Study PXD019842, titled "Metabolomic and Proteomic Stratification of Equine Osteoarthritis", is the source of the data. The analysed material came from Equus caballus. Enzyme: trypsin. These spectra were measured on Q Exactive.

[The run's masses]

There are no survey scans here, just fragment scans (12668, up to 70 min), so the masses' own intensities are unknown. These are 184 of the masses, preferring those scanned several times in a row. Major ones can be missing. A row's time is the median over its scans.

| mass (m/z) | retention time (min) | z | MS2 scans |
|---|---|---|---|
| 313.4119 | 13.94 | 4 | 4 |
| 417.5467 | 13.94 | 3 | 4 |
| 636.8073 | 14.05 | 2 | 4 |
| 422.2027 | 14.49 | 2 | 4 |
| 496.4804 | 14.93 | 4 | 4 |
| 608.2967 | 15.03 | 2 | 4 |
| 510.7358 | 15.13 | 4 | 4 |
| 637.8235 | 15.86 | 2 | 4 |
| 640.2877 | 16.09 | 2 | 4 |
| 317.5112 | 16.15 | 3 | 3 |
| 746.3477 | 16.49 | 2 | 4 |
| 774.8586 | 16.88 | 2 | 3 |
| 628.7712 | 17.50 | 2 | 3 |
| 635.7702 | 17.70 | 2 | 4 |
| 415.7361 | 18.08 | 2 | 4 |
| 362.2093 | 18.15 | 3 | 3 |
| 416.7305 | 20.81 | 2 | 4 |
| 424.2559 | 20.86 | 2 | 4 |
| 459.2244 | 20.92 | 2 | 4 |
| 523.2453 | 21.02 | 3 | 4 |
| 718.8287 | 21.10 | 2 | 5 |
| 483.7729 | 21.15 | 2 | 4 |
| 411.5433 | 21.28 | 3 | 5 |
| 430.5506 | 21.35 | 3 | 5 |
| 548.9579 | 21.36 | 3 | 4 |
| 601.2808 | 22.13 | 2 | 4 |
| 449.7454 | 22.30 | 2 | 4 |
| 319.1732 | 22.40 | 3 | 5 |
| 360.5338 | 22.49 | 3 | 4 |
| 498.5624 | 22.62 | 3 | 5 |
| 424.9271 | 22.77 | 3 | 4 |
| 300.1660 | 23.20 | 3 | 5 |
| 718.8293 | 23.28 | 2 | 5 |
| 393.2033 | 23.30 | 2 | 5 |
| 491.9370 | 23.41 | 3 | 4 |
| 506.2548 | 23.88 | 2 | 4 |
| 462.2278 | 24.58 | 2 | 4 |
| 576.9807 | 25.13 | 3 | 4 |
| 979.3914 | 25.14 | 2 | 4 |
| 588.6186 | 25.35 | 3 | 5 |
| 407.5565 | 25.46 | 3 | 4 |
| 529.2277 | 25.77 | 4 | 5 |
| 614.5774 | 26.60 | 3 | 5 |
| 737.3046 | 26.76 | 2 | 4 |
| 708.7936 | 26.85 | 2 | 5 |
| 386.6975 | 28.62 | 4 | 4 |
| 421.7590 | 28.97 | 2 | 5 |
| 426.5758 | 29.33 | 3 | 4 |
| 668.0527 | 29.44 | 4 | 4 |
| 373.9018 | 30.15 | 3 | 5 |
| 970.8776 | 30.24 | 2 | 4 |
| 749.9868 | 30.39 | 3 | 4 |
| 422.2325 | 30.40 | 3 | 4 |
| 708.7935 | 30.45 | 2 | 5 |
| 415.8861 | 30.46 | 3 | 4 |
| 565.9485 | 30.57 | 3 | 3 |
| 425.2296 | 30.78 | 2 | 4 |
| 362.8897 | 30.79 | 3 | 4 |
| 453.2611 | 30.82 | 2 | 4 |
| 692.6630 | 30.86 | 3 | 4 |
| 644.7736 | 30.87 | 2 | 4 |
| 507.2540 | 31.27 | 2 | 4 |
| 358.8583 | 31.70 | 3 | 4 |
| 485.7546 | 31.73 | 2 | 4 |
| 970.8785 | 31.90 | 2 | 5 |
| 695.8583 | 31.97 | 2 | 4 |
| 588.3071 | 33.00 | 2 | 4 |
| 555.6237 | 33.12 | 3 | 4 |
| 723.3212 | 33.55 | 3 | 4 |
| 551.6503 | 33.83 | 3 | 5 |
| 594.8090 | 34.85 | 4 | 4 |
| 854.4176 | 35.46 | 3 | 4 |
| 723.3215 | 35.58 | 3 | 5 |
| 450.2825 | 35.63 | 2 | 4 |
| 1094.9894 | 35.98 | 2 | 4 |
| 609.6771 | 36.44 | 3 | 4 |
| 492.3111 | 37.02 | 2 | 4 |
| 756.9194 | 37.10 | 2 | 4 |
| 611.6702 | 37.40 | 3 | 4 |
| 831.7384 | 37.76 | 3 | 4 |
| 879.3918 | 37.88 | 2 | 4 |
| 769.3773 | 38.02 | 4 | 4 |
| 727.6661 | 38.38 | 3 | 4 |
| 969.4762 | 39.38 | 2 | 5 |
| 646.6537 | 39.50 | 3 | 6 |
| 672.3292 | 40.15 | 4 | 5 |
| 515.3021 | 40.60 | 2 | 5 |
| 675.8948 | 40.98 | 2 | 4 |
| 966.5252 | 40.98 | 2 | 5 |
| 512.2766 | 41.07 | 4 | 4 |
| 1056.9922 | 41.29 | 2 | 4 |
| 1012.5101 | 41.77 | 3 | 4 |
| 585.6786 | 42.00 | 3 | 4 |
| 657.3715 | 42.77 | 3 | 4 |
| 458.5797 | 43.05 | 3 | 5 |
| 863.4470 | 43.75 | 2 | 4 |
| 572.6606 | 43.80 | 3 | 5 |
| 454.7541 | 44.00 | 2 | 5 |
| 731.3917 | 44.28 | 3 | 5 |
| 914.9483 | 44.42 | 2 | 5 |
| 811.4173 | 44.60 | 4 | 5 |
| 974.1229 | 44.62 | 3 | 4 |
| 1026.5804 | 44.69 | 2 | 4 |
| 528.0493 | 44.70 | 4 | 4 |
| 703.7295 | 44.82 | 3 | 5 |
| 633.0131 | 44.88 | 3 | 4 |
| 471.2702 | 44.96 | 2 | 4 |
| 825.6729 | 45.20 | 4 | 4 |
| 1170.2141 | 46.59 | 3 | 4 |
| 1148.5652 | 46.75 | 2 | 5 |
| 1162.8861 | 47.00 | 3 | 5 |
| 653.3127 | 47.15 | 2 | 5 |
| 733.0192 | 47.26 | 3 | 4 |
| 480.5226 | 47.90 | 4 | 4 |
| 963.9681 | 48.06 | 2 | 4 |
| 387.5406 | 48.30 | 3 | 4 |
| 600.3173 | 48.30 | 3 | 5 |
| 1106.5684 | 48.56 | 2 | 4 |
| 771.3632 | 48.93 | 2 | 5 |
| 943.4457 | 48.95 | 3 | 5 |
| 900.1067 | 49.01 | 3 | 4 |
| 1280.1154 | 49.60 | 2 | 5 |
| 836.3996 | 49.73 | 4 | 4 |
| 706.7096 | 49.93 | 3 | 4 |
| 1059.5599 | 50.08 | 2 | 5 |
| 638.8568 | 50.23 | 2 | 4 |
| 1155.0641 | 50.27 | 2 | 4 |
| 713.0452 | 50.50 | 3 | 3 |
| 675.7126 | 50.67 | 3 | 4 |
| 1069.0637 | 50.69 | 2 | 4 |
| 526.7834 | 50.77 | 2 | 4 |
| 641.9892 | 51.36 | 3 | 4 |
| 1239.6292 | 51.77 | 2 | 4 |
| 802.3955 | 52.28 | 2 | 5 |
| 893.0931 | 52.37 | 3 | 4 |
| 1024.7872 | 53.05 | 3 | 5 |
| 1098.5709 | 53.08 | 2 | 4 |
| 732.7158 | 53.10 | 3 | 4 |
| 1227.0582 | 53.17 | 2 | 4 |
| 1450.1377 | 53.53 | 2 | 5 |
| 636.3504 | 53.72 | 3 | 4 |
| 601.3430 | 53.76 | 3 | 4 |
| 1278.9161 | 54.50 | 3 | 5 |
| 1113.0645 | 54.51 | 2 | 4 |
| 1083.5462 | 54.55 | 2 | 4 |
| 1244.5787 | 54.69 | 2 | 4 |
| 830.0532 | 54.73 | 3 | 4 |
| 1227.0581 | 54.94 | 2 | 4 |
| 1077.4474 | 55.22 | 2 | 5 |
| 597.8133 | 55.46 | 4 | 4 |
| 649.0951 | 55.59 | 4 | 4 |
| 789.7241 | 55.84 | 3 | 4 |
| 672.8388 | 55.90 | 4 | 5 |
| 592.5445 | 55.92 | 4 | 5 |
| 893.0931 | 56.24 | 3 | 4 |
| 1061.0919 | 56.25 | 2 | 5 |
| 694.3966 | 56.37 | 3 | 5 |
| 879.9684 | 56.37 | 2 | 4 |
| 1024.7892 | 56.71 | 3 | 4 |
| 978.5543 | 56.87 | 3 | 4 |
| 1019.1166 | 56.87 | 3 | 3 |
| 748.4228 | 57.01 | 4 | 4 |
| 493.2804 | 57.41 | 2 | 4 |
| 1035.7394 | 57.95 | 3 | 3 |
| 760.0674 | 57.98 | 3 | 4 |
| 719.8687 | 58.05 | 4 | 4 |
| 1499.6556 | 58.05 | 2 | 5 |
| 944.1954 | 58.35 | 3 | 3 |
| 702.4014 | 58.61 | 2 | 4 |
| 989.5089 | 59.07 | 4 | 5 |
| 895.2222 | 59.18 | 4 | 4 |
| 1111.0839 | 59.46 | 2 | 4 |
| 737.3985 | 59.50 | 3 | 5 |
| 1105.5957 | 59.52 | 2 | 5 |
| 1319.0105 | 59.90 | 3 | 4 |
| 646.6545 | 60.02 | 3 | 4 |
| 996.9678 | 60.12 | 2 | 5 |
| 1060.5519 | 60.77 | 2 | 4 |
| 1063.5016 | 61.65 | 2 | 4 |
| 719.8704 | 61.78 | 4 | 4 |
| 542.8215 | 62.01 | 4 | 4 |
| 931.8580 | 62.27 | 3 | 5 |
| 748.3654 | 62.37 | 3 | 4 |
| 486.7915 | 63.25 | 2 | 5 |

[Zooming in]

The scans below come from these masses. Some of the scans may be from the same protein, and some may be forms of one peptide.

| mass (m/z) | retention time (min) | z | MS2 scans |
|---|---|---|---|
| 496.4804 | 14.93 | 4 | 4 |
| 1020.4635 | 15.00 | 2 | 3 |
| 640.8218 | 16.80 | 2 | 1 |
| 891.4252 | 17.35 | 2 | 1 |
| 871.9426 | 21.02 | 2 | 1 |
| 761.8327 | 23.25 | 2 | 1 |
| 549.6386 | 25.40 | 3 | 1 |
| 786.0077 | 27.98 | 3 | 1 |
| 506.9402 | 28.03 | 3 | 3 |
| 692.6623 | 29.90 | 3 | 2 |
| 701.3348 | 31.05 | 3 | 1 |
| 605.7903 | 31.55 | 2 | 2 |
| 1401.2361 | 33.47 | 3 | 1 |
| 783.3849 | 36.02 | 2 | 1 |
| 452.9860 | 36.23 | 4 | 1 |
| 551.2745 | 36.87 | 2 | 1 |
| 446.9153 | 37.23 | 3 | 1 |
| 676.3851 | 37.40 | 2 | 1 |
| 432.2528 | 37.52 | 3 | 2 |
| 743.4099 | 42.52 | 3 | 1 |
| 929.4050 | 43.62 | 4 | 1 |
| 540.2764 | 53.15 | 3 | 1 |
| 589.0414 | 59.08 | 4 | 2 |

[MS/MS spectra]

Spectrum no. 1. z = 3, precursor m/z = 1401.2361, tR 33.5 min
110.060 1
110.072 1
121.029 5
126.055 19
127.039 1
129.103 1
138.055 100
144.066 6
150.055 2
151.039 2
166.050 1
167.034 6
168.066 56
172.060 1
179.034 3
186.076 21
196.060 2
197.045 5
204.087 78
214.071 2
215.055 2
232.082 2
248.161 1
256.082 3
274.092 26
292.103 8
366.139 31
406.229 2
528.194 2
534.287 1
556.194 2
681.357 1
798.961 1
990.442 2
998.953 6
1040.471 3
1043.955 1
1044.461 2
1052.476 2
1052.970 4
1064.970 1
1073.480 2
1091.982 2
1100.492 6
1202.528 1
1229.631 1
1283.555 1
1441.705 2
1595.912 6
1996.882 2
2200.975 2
Interpretation: N[+2204.7724]GSHC[+57.0215]PDKFC[+57.0215]LFQSATK (probable)
Labelled peaks: {"imm(H)": 110.072, "y1-H2O": 129.103, "HexNAc fragment": 138.055, "HexNAc fragment": 144.066, "HexNAc-2H2O": 168.066, "HexNAc-H2O": 186.076, "HexNAc": 204.087, "y2": 248.161, "NeuAc-H2O": 274.092, "NeuAc": 292.103, "HexHexNAc": 366.139, "y4": 406.229, "Hex2HexNAc": 528.194, "y5": 534.287, "b5": 556.194, "y6": 681.357, "Y0++": 998.953, "Y1++": 1100.492, "y10": 1229.631, "y12": 1441.705, "Y0": 1996.882}

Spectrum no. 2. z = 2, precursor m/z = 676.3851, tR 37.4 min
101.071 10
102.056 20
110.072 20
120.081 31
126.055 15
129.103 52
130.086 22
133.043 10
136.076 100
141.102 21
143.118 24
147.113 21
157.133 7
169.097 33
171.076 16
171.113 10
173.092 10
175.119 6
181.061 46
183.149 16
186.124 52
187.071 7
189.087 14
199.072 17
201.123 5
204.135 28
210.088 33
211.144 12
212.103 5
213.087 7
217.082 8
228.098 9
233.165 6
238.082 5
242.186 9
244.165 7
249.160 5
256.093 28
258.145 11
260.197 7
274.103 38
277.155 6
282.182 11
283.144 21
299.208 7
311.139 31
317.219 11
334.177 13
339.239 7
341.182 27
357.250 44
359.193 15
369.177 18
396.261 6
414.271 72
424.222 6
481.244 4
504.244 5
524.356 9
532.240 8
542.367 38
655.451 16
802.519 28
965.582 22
Interpretation: ESGLYFIK[+57.0215]PLK (favoured)
Labelled peaks: {"a1": 102.056, "imm(F)": 120.081, "y1-H2O": 129.103, "y1-NH3": 130.086, "imm(Y)": 136.076, "y1": 147.113, "a2": 189.087, "b2-H2O": 199.072, "b2": 217.082, "y2-H2O": 242.186, "b3-H2O": 256.093, "int(SGL)": 258.145, "y2": 260.197, "b3": 274.103, "int(GLY)": 334.177, "y3-H2O": 339.239, "y3": 357.250, "b4-H2O": 369.177, "int(IK[+57.0215]P)": 396.261, "int(LYF)": 424.222, "int(GLYF)": 481.244, "y4-H2O": 524.356, "b5-H2O": 532.240, "y4": 542.367, "y5": 655.451, "y6": 802.519, "y7": 965.582}

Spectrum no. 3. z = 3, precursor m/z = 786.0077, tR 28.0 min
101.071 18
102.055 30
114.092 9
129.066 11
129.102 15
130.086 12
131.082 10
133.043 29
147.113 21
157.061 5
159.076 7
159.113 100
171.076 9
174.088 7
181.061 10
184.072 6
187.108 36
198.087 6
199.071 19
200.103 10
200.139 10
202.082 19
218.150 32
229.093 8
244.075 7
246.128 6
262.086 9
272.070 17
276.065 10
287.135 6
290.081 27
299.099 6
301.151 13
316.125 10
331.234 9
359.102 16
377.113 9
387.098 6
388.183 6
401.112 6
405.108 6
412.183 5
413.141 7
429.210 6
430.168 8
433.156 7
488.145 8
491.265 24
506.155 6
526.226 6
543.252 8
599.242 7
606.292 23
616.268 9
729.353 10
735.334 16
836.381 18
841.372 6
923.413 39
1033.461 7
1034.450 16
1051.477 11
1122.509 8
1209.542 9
Interpretation: SVNSGGNIEC[+57.0215]ESAQSTEDC[+57.0215]IAK (secure)
Labelled peaks: {"imm(Q)": 101.071, "imm(E)": 102.055, "y1-H2O": 129.102, "y1-NH3": 130.086, "int(SA-CO)": 131.082, "imm(C(cam))": 133.043, "y1": 147.113, "int(SA)": 159.076, "a2": 159.113, "int(NS-CO)": 174.088, "int(NS-H2O)": 184.072, "b2": 187.108, "int(AQ)": 200.103, "y2-H2O": 200.139, "int(NS)": 202.082, "y2": 218.150, "int(GGN)": 229.093, "int(EC[+57.0215]-CO)": 262.086, "int(EC[+57.0215]-H2O)": 272.070, "int(DC[+57.0215])": 276.065, "int(SAQ)": 287.135, "int(EC[+57.0215])": 290.081, "b3": 301.151, "int(NSGG)": 316.125, "y3": 331.234, "int(C[+57.0215]ES-H2O)": 359.102, "int(C[+57.0215]ES)": 377.113, "int(EDC[+57.0215]-H2O)": 387.098, "b4": 388.183, "int(EDC[+57.0215])": 405.108, "int(STED)": 433.156, "y4": 491.265, "int(EC[+57.0215]ES)": 506.155, "b7-NH3": 599.242, "y5": 606.292, "b7": 616.268, "b8": 729.353, "y6": 735.334, "y7": 836.381, "b9-NH3": 841.372, "y8": 923.413, "y9-H2O": 1033.461, "y9-NH3": 1034.450, "y9": 1051.477, "y10": 1122.509, "y11": 1209.542}

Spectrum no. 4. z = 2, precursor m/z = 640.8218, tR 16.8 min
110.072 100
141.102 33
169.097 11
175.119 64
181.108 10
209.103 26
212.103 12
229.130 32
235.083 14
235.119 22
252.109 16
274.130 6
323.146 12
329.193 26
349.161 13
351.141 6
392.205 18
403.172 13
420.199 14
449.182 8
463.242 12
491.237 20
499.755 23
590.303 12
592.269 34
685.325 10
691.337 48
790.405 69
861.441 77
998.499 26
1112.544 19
Interpretation: APNHAVVSQSDR (secure)
Labelled peaks: {"imm(H)": 110.072, "a2": 141.102, "b2": 169.097, "y1": 175.119, "int(HA-CO)": 181.108, "int(HA)": 209.103, "int(PN)": 212.103, "int(NH)": 252.109, "int(NHA)": 323.146, "int(PNH)": 349.161, "a4": 392.205, "b4-NH3": 403.172, "b4": 420.199, "a5": 463.242, "b5": 491.237, "y9++": 499.755, "b6": 590.303, "y5": 592.269, "y6": 691.337, "y7": 790.405, "y8": 861.441, "y9": 998.499, "y10": 1112.544}

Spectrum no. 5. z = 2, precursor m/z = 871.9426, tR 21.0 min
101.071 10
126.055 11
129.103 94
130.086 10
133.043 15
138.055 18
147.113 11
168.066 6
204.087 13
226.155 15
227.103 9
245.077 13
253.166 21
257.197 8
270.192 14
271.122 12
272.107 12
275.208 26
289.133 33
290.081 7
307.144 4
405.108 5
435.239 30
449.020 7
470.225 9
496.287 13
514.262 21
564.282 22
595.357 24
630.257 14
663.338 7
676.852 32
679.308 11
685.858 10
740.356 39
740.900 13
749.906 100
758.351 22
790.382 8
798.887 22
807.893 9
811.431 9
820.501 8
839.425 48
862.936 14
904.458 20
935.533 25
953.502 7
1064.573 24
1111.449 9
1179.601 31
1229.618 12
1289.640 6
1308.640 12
Interpretation: EDIRPEVPKDEC[+57.0215]KK (secure)
Labelled peaks: {"y1-H2O": 129.103, "y1-NH3": 130.086, "imm(C(cam))": 133.043, "y1": 147.113, "int(PK)": 226.155, "int(PE)": 227.103, "b2": 245.077, "y2-H2O": 257.197, "int(IR)": 270.192, "y2": 275.208, "int(C[+57.0215]K)": 289.133, "int(EC[+57.0215])": 290.081, "int(DEC[+57.0215])": 405.108, "y3": 435.239, "int(PKDE)": 470.225, "int(IRPE)": 496.287, "b4": 514.262, "y4": 564.282, "int(PKDEC[+57.0215])": 630.257, "y5": 679.308, "b6": 740.356, "y12-H2O++": 740.900, "y12++": 749.906, "int(PKDEC[+57.0215]K)": 758.351, "y6-NH3": 790.382, "b13++": 798.887, "a7": 811.431, "b7": 839.425, "precursor-H2O++": 862.936, "y7": 904.458, "b9": 1064.573, "b10": 1179.601, "y10": 1229.618, "b11": 1308.640}

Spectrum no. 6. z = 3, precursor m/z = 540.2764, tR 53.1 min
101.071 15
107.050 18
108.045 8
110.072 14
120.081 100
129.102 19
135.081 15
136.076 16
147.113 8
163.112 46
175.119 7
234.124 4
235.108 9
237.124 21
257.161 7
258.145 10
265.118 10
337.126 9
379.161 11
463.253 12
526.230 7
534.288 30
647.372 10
Interpretation: TYNFLADFLASTQK (secure)
Labelled peaks: {"imm(Q)": 101.071, "imm(F)": 120.081, "y1-H2O": 129.102, "imm(Y)": 136.076, "y1": 147.113, "a2": 237.124, "y2-H2O": 257.161, "y2-NH3": 258.145, "b2": 265.118, "b3": 379.161, "y4": 463.253, "b4": 526.230, "y5": 534.288, "y6": 647.372}

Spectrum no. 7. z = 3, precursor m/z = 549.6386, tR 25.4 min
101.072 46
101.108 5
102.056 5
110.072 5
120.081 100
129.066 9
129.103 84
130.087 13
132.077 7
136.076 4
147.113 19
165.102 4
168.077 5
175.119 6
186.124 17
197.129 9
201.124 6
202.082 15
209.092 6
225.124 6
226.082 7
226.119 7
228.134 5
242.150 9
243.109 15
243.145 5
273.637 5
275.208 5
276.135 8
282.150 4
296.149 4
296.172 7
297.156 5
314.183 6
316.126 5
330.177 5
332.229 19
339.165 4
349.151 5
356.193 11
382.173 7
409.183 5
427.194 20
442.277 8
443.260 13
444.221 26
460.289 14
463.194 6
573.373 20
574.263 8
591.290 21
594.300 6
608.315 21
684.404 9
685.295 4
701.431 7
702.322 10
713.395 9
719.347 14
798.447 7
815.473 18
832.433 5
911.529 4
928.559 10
Interpretation: KNSNFQLNQLQGKK (secure)
Labelled peaks: {"imm(Q)": 101.072, "a1": 101.108, "imm(F)": 120.081, "y1-H2O": 129.103, "y1-NH3": 130.087, "y1": 147.113, "int(GK)": 186.124, "int(NS)": 202.082, "b2-NH3": 226.119, "int(LN)": 228.134, "int(QL)": 242.150, "int(NQ)": 243.109, "b2": 243.145, "y2": 275.208, "int(FQ)": 276.135, "b5++": 296.149, "int(QGK)": 314.183, "int(NSN)": 316.126, "b3": 330.177, "y3": 332.229, "int(SNF)": 349.151, "int(QLN)": 356.193, "b4-NH3": 427.194, "y4-H2O": 442.277, "y4-NH3": 443.260, "b4": 444.221, "y4": 460.289, "int(NSNF)": 463.194, "y5": 573.373, "b5-NH3": 574.263, "b5": 591.290, "y6-NH3": 684.404, "y6": 701.431, "b6-NH3": 702.322, "b6": 719.347, "y7-NH3": 798.447, "y7": 815.473, "b7": 832.433, "y8-NH3": 911.529, "y8": 928.559}

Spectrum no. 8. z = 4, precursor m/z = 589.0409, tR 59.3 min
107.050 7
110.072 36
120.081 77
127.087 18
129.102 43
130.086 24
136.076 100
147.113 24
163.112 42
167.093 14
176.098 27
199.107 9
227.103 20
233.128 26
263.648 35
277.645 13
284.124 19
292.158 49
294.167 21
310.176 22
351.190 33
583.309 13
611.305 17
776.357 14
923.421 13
Interpretation: no peptide assigned

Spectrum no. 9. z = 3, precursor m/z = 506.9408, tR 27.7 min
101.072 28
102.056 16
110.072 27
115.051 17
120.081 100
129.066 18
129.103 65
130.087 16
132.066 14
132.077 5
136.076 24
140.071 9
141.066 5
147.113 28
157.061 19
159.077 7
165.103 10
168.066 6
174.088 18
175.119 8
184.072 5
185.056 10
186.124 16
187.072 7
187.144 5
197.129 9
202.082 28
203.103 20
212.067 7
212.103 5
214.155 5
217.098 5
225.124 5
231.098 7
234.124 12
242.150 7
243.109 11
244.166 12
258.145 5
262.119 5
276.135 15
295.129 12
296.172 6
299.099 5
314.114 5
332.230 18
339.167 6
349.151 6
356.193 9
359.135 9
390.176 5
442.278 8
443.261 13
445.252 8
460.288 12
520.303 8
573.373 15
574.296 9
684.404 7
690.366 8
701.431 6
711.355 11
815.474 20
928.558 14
Against scan 7, the neutral mass is about 128.09 Da lighter. Recurring here: that scan's y1, y3, y4, y5, y6, y7 and y8. Shifted by that mass: that scan's b3 to 202.082 (b2 here).
Interpretation: NSNFQLNQLQGKK (secure)
Labelled peaks: {"imm(Q)": 101.072, "imm(F)": 120.081, "y1-H2O": 129.103, "y1-NH3": 130.087, "y1": 147.113, "a2": 174.088, "b2-H2O": 184.072, "b2-NH3": 185.056, "b2": 202.082, "b3-NH3": 299.099, "y3": 332.230, "int(SNF)": 349.151, "int(QLN)": 356.193, "int(NFQ)": 390.176, "y4-H2O": 442.278, "y4-NH3": 443.261, "y4": 460.288, "y9-NH3++": 520.303, "y5": 573.373, "y6-NH3": 684.404, "y6": 701.431, "y7": 815.474, "y8": 928.558}

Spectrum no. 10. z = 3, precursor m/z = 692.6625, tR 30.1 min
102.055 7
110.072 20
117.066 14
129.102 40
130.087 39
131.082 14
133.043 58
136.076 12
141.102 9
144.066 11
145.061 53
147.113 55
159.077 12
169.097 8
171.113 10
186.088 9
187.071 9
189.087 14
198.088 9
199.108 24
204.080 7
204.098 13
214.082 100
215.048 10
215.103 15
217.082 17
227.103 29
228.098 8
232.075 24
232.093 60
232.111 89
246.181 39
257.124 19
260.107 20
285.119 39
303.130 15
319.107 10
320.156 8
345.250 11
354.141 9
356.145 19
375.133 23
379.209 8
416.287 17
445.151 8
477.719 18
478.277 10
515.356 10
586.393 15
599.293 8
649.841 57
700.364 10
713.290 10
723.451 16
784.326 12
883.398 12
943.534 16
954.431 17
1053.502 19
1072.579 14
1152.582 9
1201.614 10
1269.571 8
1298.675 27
Interpretation: SGSAC[+57.0215]VDTPEEGYHAVAVVK (secure)
Labelled peaks: {"imm(E)": 102.055, "imm(H)": 110.072, "a2": 117.066, "y1-H2O": 129.102, "y1-NH3": 130.087, "int(SA-CO)": 131.082, "imm(C(cam))": 133.043, "imm(Y)": 136.076, "b2": 145.061, "y1": 147.113, "int(SA)": 159.077, "int(AV)": 171.113, "int(EG)": 187.071, "int(DT-CO)": 189.087, "int(TP)": 199.108, "int(AC[+57.0215]-CO)": 204.080, "a3": 204.098, "b3-H2O": 214.082, "int(VD)": 215.103, "int(DT)": 217.082, "int(PE)": 227.103, "int(AC[+57.0215])": 232.075, "b3": 232.093, "int(C[+57.0215]V-CO)": 232.111, "y2": 246.181, "int(C[+57.0215]V)": 260.107, "b4-H2O": 285.119, "b4": 303.130, "int(SAC[+57.0215])": 319.107, "y3": 345.250, "int(PEE)": 356.145, "int(C[+57.0215]VD)": 375.133, "int(HAVA)": 379.209, "y4": 416.287, "b5-H2O": 445.151, "y5": 515.356, "y6": 586.393, "y12++": 649.841, "y13++": 700.364, "int(PEEGYH)": 713.290, "y7": 723.451, "y9": 943.534, "y10": 1072.579, "y11": 1201.614, "y12": 1298.675}

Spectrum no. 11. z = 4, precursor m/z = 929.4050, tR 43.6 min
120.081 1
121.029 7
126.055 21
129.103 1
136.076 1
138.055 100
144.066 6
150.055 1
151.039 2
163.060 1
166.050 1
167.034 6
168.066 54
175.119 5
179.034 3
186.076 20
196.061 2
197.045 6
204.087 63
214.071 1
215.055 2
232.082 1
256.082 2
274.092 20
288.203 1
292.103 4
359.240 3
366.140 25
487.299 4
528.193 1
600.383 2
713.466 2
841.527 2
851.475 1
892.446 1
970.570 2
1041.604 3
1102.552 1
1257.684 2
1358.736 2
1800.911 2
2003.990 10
Interpretation: AEN[+1913.6770]QTSEAEQLIQAIR (probable)
Labelled peaks: {"HexNAc fragment": 138.055, "HexNAc fragment": 144.066, "HexNAc-2H2O": 168.066, "y1": 175.119, "HexNAc-H2O": 186.076, "HexNAc": 204.087, "NeuAc-H2O": 274.092, "y2": 288.203, "NeuAc": 292.103, "y3": 359.240, "HexHexNAc": 366.140, "y4": 487.299, "Hex2HexNAc": 528.193, "y5": 600.383, "y6": 713.466, "y7": 841.527, "y8": 970.570, "y9": 1041.604, "y11": 1257.684, "y12": 1358.736, "Y0": 1800.911, "Y1": 2003.990}

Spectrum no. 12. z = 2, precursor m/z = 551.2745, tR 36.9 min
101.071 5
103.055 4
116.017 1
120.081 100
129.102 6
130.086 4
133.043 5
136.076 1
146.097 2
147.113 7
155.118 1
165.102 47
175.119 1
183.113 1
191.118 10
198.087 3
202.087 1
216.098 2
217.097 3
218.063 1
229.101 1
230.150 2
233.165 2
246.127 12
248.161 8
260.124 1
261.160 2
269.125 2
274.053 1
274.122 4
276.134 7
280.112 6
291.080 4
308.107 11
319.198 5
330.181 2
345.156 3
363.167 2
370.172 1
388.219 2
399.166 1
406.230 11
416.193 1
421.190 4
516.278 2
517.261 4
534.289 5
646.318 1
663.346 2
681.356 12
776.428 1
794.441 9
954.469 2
Interpretation: FC[+57.0215]LFQSATK (secure)
Labelled peaks: {"imm(Q)": 101.071, "imm(F)": 120.081, "y1-H2O": 129.102, "y1-NH3": 130.086, "imm(C(cam))": 133.043, "y1": 147.113, "int(QS-H2O)": 198.087, "int(QS)": 216.098, "y2-H2O": 230.150, "int(LF-CO)": 233.165, "int(C[+57.0215]L-CO)": 246.127, "y2": 248.161, "int(SAT)": 260.124, "int(LF)": 261.160, "int(C[+57.0215]L)": 274.122, "int(FQ)": 276.134, "a2": 280.112, "b2": 308.107, "y3": 319.198, "int(FQS-H2O)": 345.156, "int(FQS)": 363.167, "y4-H2O": 388.219, "y4": 406.230, "b3": 421.190, "y5-H2O": 516.278, "y5-NH3": 517.261, "y5": 534.289, "y6-H2O": 663.346, "y6": 681.356, "y7-H2O": 776.428, "y7": 794.441, "y8": 954.469}

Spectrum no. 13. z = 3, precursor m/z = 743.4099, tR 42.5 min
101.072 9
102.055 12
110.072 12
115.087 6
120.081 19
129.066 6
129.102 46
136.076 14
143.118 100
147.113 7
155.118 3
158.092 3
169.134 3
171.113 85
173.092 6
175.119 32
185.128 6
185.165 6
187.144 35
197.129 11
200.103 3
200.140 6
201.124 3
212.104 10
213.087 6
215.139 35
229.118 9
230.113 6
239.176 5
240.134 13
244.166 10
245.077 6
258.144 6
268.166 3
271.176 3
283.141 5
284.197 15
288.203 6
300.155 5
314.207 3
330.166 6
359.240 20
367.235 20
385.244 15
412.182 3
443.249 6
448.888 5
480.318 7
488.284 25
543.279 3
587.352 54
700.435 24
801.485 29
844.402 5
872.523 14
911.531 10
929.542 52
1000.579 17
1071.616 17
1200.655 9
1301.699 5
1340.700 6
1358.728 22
Interpretation: AVLTIDEKGTEAAGATIVEAIR (secure)
Labelled peaks: {"int(AG-CO)": 101.072, "imm(E)": 102.055, "int(AG)": 129.066, "a2": 143.118, "y1-NH3": 158.092, "b2": 171.113, "int(AT)": 173.092, "y1": 175.119, "int(AI)": 185.128, "int(LT-CO)": 187.144, "int(LT-H2O)": 197.129, "int(AAG)": 200.103, "int(ID-CO)": 201.124, "int(GAT-H2O)": 212.104, "int(LT)": 215.139, "int(ID)": 229.118, "int(GAT)": 230.113, "int(EK-H2O)": 240.134, "int(DE)": 245.077, "int(EK)": 258.144, "y2-NH3": 271.176, "b3": 284.197, "y2": 288.203, "int(VEA)": 300.155, "int(VLT)": 314.207, "int(TID)": 330.166, "y3": 359.240, "b4-H2O": 367.235, "b4": 385.244, "int(LTID)": 443.249, "b5-H2O": 480.318, "y4": 488.284, "y5": 587.352, "y6": 700.435, "y7": 801.485, "y8": 872.523, "y9-H2O": 911.531, "y9": 929.542, "y10": 1000.579, "y11": 1071.616, "y12": 1200.655, "y13": 1301.699, "y14": 1358.728}

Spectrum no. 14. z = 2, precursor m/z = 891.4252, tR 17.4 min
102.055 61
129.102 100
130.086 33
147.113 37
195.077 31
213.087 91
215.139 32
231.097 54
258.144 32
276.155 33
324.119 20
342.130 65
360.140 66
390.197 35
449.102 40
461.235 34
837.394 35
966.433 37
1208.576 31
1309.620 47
Interpretation: ETEITNKETSTSANEK (secure)
Labelled peaks: {"a1": 102.055, "y1-H2O": 129.102, "y1-NH3": 130.086, "y1": 147.113, "b2-H2O": 213.087, "int(IT)": 215.139, "b2": 231.097, "y2-H2O": 258.144, "y2": 276.155, "b3-H2O": 342.130, "b3": 360.140, "y3": 390.197, "y4": 461.235, "y8": 837.394, "y9": 966.433, "y11": 1208.576, "y12": 1309.620}

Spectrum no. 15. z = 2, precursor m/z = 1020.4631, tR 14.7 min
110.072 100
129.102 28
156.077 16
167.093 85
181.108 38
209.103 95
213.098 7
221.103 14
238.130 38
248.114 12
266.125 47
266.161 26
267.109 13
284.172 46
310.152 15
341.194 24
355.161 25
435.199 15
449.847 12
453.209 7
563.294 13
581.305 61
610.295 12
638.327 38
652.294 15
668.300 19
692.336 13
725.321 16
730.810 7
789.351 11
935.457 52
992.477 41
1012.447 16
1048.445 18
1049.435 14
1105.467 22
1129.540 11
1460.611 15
Interpretation: HATKDDNEH[+57.0215]PQEPAEHK (outside chance); HATK[+57.0215]DDNEHPQEPAEHK (outside chance)
Labelled peaks, taking the likeliest candidate: {"imm(H)": 110.072, "y1-H2O": 129.102, "a2": 181.108, "b2": 209.103, "y2-H2O": 266.161, "int(EH)": 267.109, "y2": 284.172, "b3": 310.152, "int(PQE)": 355.161, "int(PAEH)": 435.199, "y5-H2O": 563.294, "y5": 581.305, "int(PQEPAE)": 652.294, "b6": 668.300, "y6-H2O": 692.336, "y8": 935.457, "b9": 1105.467, "y9": 1129.540}

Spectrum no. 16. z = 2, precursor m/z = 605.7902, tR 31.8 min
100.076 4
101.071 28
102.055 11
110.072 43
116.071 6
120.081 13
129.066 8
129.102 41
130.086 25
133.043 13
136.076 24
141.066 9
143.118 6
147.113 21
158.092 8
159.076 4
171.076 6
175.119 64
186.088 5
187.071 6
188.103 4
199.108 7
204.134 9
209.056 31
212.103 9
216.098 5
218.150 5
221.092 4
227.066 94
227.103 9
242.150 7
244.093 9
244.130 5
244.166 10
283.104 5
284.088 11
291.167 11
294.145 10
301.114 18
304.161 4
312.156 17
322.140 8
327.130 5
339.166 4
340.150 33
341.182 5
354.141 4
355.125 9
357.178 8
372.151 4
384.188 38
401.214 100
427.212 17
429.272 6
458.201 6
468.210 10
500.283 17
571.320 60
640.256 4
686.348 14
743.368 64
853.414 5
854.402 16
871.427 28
Interpretation: ED[-18.0106]LQGDAVPER (uncertain); E[-18.0106]DLQGDAVPER (outside chance)
Labelled peaks, taking the likeliest candidate: {"imm(Q)": 101.071, "a1": 102.055, "y1-NH3": 158.092, "int(DA-CO)": 159.076, "y1": 175.119, "int(QG)": 186.088, "int(DA)": 187.071, "int(PE-CO)": 199.108, "b2-H2O": 209.056, "b2": 227.066, "int(PE)": 227.103, "int(LQ)": 242.150, "int(GDA)": 244.093, "int(QGD)": 301.114, "y2": 304.161, "a3": 312.156, "b3-H2O": 322.140, "int(D[-18.0106]LQ)": 339.166, "b3": 340.150, "int(QGDA)": 372.151, "y3-NH3": 384.188, "y3": 401.214, "y8-H2O++": 427.212, "b4": 468.210, "y4": 500.283, "y5": 571.320, "b6": 640.256, "y6": 686.348, "y7": 743.368, "y8-H2O": 853.414, "y8-NH3": 854.402, "y8": 871.427}

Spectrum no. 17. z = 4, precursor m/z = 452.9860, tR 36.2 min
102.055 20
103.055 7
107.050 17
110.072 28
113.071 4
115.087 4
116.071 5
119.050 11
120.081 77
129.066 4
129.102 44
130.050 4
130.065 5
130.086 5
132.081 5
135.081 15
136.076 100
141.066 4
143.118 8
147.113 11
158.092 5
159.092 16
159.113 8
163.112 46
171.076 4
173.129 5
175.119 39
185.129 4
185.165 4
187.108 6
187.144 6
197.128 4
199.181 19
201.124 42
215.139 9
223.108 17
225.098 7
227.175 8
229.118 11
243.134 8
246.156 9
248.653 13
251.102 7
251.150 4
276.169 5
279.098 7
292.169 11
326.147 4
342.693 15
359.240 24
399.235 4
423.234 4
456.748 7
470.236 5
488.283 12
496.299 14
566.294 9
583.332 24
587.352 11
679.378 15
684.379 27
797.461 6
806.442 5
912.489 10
Interpretation: FKLEESYDLTSHLAR (secure)
Labelled peaks: {"imm(E)": 102.055, "imm(H)": 110.072, "imm(F)": 120.081, "imm(Y)": 136.076, "y1-NH3": 158.092, "y1": 175.119, "int(LA)": 185.129, "int(LT-CO)": 187.144, "int(LT-H2O)": 197.128, "int(DL-CO)": 201.124, "int(LT)": 215.139, "int(SY-CO)": 223.108, "int(SH)": 225.098, "int(DL)": 229.118, "int(LE)": 243.134, "y2": 246.156, "y4++": 248.653, "int(SY)": 251.102, "int(HL)": 251.150, "b2": 276.169, "int(YD)": 279.098, "y5++": 292.169, "int(TSH)": 326.147, "y6++": 342.693, "y3": 359.240, "y7++": 399.235, "y8++": 456.748, "y4": 496.299, "y5": 583.332, "y6": 684.379, "y7": 797.461, "y8": 912.489}

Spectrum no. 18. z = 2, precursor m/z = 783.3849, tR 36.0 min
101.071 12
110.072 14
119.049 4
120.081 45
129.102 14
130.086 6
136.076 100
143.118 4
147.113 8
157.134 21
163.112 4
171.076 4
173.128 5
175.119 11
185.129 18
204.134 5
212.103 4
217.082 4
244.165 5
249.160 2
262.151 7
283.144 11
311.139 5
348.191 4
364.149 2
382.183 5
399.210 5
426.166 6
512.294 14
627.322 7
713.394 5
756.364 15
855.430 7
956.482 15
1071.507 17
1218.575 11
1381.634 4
Interpretation: ALYFDTVEDIHSR (secure)
Labelled peaks: {"imm(H)": 110.072, "imm(F)": 120.081, "imm(Y)": 136.076, "a2": 157.134, "y1": 175.119, "b2": 185.129, "int(DT)": 217.082, "y2": 262.151, "int(YF-CO)": 283.144, "int(YF)": 311.139, "b3": 348.191, "int(FDT)": 364.149, "y3-NH3": 382.183, "y3": 399.210, "int(YFD)": 426.166, "y4": 512.294, "y5": 627.322, "y6": 756.364, "y7": 855.430, "y8": 956.482, "y9": 1071.507, "y10": 1218.575, "y11": 1381.634}

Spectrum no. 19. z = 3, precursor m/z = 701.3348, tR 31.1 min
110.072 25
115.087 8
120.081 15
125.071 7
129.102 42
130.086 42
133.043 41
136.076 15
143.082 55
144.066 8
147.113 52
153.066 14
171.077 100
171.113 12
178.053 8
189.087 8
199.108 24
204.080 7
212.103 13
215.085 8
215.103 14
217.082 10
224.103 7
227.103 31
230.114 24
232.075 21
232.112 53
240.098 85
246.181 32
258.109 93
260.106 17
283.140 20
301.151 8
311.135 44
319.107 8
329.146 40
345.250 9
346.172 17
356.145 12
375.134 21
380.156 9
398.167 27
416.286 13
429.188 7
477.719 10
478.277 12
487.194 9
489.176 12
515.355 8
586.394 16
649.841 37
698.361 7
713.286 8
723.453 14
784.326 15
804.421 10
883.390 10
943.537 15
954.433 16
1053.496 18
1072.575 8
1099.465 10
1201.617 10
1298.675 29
Compared with scan 10, the neutral mass is about 26.02 Da heavier. The peaks in common include that scan's y5, y6, y7, y9, y10, y11, y12 and y12++. Moved by the same mass: that scan's b2 to 171.077, b3 to 258.109, b4 to 329.146.
Interpretation: [+26.0157]-SGSAC[+57.0215]VDTPEEGYHAVAVVK (probable)
Labelled peaks: {"imm(H)": 110.072, "y1-H2O": 129.102, "y1-NH3": 130.086, "imm(C(cam))": 133.043, "imm(Y)": 136.076, "a2": 143.082, "y1": 147.113, "b2-H2O": 153.066, "b2": 171.077, "int(AV)": 171.113, "int(DT-CO)": 189.087, "int(TP)": 199.108, "int(AC[+57.0215]-CO)": 204.080, "int(VD)": 215.103, "int(DT)": 217.082, "int(PE)": 227.103, "a3": 230.114, "int(AC[+57.0215])": 232.075, "int(C[+57.0215]V-CO)": 232.112, "b3-H2O": 240.098, "y2": 246.181, "b3": 258.109, "int(C[+57.0215]V)": 260.106, "a4": 301.151, "b4-H2O": 311.135, "int(SAC[+57.0215])": 319.107, "b4": 329.146, "y3": 345.250, "int(PEE)": 356.145, "int(C[+57.0215]VD)": 375.134, "y4": 416.286, "int(GYHA)": 429.188, "int(EGYH)": 487.194, "b5": 489.176, "y5": 515.355, "y6": 586.394, "y12++": 649.841, "int(PEEGYH)": 713.286, "y7": 723.453, "y9": 943.537, "y10": 1072.575, "y11": 1201.617, "y12": 1298.675}

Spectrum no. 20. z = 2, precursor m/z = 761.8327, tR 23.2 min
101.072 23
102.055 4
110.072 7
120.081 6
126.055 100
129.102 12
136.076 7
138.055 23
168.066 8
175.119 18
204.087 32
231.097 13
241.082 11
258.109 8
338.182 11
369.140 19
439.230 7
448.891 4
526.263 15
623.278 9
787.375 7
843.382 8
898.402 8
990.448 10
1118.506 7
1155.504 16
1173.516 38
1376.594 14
Interpretation: none found

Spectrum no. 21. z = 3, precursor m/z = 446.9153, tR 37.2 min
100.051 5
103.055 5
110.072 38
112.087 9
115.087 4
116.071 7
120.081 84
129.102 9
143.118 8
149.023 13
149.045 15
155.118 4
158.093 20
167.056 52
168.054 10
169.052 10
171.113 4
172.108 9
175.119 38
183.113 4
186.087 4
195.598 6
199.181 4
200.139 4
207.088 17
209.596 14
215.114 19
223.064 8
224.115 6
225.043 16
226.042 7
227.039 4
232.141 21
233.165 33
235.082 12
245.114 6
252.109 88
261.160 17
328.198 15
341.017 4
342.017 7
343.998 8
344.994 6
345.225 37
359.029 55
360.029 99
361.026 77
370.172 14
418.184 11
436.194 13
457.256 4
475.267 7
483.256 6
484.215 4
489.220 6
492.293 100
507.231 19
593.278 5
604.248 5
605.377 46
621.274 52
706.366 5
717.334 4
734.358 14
Interpretation: HNPSANILFLGR (secure)
Labelled peaks: {"imm(H)": 110.072, "imm(R-NH3)": 112.087, "imm(F)": 120.081, "int(LG-CO)": 143.118, "y1-NH3": 158.093, "int(LG)": 171.113, "y1": 175.119, "int(AN)": 186.087, "b4-H2O++": 209.596, "y2-NH3": 215.114, "a2": 224.115, "y2": 232.141, "int(LF-CO)": 233.165, "b2-NH3": 235.082, "b5-H2O++": 245.114, "b2": 252.109, "int(LF)": 261.160, "y3-NH3": 328.198, "y3": 345.225, "int(NPSA)": 370.172, "b4-H2O": 418.184, "b4": 436.194, "y4-NH3": 475.267, "int(PSANI)": 483.256, "b5-H2O": 489.220, "y4": 492.293, "b5": 507.231, "a6": 593.278, "b6-NH3": 604.248, "y5": 605.377, "b6": 621.274, "a7": 706.366, "b7-NH3": 717.334, "b7": 734.358}

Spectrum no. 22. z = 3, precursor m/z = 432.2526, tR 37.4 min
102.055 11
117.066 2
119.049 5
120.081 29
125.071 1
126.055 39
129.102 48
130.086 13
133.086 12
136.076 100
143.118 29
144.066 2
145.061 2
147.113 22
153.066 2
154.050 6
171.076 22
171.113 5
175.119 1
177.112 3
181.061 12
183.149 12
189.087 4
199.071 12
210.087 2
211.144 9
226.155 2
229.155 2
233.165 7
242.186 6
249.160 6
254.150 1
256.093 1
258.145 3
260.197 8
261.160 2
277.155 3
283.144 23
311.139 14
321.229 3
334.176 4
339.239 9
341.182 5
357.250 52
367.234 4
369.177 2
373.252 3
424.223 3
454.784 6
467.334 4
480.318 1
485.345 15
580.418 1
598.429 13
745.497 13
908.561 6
Interpretation: ESGLYFIKPLK (secure)
Labelled peaks: {"a1": 102.055, "int(SG-CO)": 117.066, "imm(F)": 120.081, "y1-H2O": 129.102, "y1-NH3": 130.086, "imm(Y)": 136.076, "int(GL-CO)": 143.118, "int(SG)": 145.061, "y1": 147.113, "int(GL)": 171.113, "int(PL-CO)": 183.149, "a2": 189.087, "b2-H2O": 199.071, "int(PL)": 211.144, "int(KP)": 226.155, "int(FI-CO)": 233.165, "y2-H2O": 242.186, "int(LY-CO)": 249.160, "b3-H2O": 256.093, "int(SGL)": 258.145, "y2": 260.197, "int(FI)": 261.160, "int(LY)": 277.155, "int(YF-CO)": 283.144, "int(YF)": 311.139, "int(GLY)": 334.176, "y3-H2O": 339.239, "y3": 357.250, "b4-H2O": 369.177, "y6++": 373.252, "int(LYF)": 424.223, "y7++": 454.784, "y4-H2O": 467.334, "y4": 485.345, "y5": 598.429, "y6": 745.497, "y7": 908.561}

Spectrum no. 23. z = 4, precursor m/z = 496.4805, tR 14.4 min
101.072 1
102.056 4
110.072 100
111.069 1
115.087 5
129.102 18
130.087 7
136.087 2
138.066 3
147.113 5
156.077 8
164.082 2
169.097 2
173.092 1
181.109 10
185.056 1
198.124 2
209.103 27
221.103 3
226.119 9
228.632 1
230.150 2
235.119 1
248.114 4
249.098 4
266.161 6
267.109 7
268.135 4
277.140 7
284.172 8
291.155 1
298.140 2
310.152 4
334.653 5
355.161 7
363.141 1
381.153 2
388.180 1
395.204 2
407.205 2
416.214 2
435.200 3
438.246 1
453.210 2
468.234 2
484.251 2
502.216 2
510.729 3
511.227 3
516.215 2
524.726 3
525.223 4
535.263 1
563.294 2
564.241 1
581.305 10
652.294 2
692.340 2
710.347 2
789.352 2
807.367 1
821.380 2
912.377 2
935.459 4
Interpretation: HATKDDNEHPQEPAEHK (secure)
Labelled peaks: {"imm(Q)": 101.072, "imm(E)": 102.056, "imm(H)": 110.072, "y1-H2O": 129.102, "y1-NH3": 130.087, "y1": 147.113, "int(PA)": 169.097, "int(AT)": 173.092, "a2": 181.109, "int(PQ-CO)": 198.124, "b2": 209.103, "int(PQ)": 226.119, "int(TK)": 230.150, "int(HP)": 235.119, "int(EH-H2O)": 249.098, "y2-H2O": 266.161, "int(EH)": 267.109, "b5-H2O++": 268.135, "b5++": 277.140, "y2": 284.172, "y5++": 291.155, "int(EPA)": 298.140, "b3": 310.152, "b6++": 334.653, "int(PQE)": 355.161, "int(NEH-H2O)": 363.141, "int(NEH)": 381.153, "y3-H2O": 395.204, "int(ATKD)": 416.214, "int(PAEH)": 435.200, "b4": 438.246, "y8++": 468.234, "y4": 484.251, "b9-NH3++": 516.215, "b9++": 524.726, "b9++ isotope": 525.223, "b5-H2O": 535.263, "y5-H2O": 563.294, "y5": 581.305, "int(PQEPAE)": 652.294, "y6-H2O": 692.340, "y6": 710.347, "y7-NH3": 821.380, "y8": 935.459}

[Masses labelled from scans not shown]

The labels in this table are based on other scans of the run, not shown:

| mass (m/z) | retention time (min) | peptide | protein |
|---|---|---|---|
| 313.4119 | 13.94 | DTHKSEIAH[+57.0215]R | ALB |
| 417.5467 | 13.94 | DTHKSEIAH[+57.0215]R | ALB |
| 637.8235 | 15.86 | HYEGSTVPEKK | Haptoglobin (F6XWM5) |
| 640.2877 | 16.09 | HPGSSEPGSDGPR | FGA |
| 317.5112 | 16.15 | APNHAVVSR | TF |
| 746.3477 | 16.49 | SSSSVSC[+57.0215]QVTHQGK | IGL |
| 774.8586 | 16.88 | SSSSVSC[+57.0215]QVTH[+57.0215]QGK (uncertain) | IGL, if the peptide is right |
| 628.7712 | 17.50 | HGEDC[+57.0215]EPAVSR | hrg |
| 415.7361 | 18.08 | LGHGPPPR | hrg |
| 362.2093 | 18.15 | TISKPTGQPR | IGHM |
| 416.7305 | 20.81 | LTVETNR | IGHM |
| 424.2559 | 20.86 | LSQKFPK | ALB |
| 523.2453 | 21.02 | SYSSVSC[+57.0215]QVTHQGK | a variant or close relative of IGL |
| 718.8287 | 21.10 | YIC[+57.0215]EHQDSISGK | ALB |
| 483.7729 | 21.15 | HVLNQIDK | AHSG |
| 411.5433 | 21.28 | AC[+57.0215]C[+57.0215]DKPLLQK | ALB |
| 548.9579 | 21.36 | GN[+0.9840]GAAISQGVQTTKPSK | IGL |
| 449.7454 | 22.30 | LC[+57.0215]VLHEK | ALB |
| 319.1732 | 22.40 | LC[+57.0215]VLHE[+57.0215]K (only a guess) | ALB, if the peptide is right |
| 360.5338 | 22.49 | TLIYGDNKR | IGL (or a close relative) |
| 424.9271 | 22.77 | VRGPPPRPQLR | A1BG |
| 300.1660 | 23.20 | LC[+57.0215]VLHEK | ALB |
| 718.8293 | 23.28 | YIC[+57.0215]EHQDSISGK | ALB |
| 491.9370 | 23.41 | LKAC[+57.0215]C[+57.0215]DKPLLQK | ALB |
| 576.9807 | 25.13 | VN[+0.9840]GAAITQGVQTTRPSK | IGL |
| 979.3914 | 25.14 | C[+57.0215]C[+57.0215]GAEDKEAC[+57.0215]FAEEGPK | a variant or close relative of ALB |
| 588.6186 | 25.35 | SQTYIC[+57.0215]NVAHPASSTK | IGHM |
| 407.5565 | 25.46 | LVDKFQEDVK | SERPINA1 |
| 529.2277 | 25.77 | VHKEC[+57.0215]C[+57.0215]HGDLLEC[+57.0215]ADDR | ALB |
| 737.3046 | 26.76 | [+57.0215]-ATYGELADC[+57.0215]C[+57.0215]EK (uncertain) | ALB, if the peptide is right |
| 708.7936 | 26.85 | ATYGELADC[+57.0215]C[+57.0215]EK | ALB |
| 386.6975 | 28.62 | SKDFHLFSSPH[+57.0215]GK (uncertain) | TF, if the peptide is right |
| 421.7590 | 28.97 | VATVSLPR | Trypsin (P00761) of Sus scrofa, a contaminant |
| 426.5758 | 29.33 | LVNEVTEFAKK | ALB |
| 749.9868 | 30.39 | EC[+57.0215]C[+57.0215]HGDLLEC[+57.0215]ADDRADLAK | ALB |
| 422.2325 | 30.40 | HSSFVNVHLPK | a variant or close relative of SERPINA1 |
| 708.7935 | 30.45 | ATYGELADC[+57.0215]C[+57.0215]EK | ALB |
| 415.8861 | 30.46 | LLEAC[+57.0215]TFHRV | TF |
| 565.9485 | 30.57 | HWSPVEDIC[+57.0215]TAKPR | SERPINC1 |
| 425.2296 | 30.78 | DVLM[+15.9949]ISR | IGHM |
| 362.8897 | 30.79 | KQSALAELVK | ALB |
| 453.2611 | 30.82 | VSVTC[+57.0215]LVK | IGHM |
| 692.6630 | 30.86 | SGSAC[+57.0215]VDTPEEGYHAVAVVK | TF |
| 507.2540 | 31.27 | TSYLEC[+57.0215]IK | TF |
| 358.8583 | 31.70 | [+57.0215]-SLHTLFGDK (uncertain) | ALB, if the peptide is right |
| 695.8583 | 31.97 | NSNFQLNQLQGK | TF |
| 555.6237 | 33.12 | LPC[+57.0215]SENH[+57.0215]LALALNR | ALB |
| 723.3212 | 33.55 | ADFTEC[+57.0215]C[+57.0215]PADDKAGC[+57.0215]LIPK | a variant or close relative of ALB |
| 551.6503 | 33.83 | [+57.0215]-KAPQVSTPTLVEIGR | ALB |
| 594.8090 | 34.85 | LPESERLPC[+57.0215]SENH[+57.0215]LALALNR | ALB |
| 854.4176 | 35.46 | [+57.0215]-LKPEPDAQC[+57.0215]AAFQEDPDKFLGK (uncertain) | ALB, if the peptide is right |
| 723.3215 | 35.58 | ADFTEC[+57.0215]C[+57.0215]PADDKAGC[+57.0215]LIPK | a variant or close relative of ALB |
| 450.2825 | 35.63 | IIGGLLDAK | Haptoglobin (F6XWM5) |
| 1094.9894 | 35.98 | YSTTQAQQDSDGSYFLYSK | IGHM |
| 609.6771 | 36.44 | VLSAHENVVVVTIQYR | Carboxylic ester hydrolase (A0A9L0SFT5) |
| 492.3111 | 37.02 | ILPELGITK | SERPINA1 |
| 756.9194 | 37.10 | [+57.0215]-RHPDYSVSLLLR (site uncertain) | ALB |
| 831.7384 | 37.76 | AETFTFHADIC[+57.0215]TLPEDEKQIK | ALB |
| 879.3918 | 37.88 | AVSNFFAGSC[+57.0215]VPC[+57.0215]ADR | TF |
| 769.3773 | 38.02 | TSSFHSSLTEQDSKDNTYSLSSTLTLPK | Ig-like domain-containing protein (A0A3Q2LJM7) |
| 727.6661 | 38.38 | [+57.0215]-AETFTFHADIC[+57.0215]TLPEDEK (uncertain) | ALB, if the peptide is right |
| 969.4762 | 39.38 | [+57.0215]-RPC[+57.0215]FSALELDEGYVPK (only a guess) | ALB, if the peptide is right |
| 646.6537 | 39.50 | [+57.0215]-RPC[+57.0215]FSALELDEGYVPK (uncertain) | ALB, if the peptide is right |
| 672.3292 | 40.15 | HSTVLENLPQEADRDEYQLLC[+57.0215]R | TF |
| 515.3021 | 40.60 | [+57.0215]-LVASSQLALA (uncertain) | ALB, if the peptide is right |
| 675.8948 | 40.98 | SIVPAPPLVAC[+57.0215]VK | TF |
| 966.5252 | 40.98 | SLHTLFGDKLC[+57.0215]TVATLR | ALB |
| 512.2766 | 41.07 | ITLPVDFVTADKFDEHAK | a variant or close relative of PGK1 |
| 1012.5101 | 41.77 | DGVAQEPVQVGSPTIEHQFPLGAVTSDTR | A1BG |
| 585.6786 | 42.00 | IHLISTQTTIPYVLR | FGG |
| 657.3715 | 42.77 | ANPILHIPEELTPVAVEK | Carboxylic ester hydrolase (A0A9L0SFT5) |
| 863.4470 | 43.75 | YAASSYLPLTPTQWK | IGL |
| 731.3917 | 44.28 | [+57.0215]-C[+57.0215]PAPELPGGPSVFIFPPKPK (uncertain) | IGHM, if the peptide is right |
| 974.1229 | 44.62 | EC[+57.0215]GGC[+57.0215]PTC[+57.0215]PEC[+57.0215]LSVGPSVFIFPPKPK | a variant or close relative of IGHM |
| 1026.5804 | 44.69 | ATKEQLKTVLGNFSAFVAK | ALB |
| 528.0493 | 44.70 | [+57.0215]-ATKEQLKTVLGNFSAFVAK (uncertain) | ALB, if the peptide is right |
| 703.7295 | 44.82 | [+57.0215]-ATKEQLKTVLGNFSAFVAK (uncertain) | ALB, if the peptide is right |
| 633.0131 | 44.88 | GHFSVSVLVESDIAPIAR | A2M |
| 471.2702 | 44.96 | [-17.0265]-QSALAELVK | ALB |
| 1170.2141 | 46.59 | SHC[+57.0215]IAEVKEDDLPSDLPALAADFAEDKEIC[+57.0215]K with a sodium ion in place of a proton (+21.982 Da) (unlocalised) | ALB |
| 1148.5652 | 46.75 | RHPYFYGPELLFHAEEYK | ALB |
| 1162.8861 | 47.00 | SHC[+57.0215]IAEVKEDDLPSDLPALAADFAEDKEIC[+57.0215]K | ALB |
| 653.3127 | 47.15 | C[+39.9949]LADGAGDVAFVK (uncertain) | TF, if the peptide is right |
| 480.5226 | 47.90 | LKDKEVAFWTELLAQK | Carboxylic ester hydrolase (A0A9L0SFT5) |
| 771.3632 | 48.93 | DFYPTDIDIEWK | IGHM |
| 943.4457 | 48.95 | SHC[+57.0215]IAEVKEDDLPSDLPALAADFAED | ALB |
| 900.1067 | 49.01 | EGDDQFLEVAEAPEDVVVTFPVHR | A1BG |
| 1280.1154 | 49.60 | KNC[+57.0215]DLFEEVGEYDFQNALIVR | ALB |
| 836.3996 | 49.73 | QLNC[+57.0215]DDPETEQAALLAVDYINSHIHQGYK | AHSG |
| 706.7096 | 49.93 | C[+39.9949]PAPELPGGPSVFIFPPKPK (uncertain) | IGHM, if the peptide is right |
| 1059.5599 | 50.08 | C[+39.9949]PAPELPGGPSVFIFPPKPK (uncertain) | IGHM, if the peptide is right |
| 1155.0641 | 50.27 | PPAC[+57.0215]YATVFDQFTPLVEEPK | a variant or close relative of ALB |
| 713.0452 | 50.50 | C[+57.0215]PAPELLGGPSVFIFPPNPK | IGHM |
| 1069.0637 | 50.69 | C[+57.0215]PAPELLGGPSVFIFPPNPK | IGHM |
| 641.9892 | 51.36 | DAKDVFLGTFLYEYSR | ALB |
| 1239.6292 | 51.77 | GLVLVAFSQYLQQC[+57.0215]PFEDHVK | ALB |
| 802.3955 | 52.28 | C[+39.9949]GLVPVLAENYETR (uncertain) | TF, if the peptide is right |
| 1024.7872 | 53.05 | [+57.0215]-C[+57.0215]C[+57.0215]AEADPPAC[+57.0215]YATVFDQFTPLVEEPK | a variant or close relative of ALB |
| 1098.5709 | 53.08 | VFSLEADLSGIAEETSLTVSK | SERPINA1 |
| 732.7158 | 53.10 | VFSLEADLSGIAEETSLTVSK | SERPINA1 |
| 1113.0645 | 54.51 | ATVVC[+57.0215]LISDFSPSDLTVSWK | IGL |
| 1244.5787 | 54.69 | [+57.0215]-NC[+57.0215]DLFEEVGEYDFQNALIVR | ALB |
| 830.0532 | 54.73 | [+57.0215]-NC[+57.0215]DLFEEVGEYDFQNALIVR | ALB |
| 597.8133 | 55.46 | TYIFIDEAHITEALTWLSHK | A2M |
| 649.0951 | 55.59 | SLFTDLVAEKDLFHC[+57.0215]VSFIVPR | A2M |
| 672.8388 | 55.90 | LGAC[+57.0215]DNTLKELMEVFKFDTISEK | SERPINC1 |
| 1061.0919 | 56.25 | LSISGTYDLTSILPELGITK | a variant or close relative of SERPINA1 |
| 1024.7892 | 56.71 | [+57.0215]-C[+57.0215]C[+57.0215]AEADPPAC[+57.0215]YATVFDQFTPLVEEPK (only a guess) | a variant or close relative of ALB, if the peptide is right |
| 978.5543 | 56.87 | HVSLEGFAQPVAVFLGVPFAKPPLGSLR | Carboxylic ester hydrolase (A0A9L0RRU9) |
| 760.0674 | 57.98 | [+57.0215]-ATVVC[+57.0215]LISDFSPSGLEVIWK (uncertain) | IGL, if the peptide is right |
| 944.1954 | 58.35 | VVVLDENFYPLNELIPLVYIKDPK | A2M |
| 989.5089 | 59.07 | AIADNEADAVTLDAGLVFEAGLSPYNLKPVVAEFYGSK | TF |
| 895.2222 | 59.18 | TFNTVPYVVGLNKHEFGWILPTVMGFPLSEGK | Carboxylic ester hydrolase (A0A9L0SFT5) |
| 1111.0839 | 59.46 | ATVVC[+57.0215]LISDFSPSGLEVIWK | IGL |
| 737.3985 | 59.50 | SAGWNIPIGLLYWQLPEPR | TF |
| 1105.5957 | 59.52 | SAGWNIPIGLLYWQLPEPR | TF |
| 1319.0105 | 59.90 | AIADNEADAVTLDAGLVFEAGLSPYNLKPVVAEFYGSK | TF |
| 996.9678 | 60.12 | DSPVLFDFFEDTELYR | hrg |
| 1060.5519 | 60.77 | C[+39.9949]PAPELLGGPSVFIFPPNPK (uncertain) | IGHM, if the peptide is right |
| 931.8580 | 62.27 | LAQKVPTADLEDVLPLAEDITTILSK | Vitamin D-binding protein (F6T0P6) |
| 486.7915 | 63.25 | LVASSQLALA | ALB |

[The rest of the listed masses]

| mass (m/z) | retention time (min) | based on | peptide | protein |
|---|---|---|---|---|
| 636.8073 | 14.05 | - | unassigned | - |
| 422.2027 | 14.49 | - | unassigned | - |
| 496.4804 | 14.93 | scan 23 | HATKDDNEHPQEPAEHK | SERPINA1 |
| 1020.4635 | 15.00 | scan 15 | HATKDDNEH[+57.0215]PQEPAEHK (only a guess) | SERPINA1, if the peptide is right |
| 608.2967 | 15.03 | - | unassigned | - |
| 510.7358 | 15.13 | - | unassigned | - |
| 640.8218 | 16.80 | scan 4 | APNHAVVSQSDR | LTF |
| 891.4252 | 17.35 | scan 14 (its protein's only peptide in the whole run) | ETEITNKETSTSANEK | Uncharacterized protein (A0A9L0SX36) (rests on one peptide) |
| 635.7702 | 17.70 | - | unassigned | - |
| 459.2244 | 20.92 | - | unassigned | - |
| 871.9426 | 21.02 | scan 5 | EDIRPEVPKDEC[+57.0215]KK | TF |
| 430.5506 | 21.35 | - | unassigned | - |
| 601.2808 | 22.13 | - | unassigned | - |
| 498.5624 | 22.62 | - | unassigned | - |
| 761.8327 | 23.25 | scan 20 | unassigned | - |
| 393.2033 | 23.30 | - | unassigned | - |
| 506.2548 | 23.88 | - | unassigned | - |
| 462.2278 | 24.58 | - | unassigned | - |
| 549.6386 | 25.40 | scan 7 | KNSNFQLNQLQGKK | TF |
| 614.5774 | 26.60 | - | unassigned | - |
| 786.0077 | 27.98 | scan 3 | SVNSGGNIEC[+57.0215]ESAQSTEDC[+57.0215]IAK | TF |
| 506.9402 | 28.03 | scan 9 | NSNFQLNQLQGKK | TF |
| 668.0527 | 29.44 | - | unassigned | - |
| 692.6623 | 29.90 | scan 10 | SGSAC[+57.0215]VDTPEEGYHAVAVVK | TF |
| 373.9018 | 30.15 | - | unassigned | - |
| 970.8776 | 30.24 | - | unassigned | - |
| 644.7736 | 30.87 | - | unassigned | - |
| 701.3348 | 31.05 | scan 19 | [+26.0157]-SGSAC[+57.0215]VDTPEEGYHAVAVVK | TF |
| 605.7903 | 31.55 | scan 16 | ED[-18.0106]LQGDAVPER (site uncertain) | SERPINA1 |
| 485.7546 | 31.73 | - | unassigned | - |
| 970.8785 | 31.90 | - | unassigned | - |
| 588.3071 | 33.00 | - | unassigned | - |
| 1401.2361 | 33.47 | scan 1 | N[+2204.7724]GSHC[+57.0215]PDKFC[+57.0215]LFQSATK | TF |
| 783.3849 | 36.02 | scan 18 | ALYFDTVEDIHSR | SERPINB1 |
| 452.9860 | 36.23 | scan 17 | FKLEESYDLTSHLAR | SERPINB1 |
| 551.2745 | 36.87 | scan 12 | FC[+57.0215]LFQSATK | TF |
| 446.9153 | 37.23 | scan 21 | HNPSANILFLGR | SERPINB1 |
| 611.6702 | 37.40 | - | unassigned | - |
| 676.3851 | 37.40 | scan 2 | ESGLYFIK[+57.0215]PLK (uncertain) | FGG, if the peptide is right |
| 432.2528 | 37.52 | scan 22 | ESGLYFIKPLK | FGG |
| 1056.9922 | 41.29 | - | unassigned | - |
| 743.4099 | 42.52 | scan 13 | AVLTIDEKGTEAAGATIVEAIR | SERPINA1 |
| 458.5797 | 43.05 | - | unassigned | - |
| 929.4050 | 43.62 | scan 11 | AEN[+1913.6770]QTSEAEQLIQAIR | FGG |
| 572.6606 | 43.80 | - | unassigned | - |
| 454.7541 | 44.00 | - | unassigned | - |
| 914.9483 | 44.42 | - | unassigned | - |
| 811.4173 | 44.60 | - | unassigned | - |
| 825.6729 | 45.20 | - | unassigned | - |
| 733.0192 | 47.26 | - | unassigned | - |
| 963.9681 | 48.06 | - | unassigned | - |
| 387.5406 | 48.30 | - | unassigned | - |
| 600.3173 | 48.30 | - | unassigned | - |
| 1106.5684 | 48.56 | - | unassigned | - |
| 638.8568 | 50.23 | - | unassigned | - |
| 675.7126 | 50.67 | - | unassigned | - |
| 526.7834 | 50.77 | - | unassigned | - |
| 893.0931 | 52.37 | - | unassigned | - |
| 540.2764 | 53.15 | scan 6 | TYNFLADFLASTQK | SERPINB1 |
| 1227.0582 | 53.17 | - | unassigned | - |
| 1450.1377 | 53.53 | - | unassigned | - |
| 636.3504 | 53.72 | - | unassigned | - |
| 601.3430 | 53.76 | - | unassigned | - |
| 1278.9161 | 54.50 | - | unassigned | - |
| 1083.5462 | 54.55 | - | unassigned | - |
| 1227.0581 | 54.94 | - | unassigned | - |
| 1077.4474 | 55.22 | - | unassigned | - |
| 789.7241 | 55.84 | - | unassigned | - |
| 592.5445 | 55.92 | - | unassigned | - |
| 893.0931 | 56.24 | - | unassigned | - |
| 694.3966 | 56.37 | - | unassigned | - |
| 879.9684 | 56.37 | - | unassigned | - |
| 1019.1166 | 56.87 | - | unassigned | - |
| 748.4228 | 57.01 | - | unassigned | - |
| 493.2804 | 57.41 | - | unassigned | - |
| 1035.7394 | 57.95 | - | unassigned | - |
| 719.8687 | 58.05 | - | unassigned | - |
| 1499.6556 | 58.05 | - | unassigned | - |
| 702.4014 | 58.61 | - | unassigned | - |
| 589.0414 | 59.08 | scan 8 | unassigned | - |
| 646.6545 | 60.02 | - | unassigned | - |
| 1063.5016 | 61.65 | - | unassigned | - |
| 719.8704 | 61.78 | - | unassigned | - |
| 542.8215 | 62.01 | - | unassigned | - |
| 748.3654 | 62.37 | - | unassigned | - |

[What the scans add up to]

- Scans 1, 3, 5, 7, 9, 10, 12 and 19: 7 peptides of Serotransferrin (TF, P27425). These scans cover residues 119-132, 349-362, 380-401, 437-456 and 638-654 of its 706 residues.
- Scans 6, 17, 18 and 21: 4 peptides of Leukocyte elastase inhibitor (SERPINB1, P05619). These scans cover residues 57-69, 97-110, 276-290 and 364-375 of its 379 residues.
- Scans 11 and 22: 2 peptides of Fibrinogen gamma chain (FGG, F6W2Y1). These scans cover residues 76-91 and 196-206 of its 444 residues. Scan 2 may belong here too.
- Scans 13, 16 and 23: 3 peptides of Serpin family A member 1 (SERPINA1, F7CYP1). These scans cover residues 25-52 and 363-384 of its 421 residues. Scan 15 may belong here too.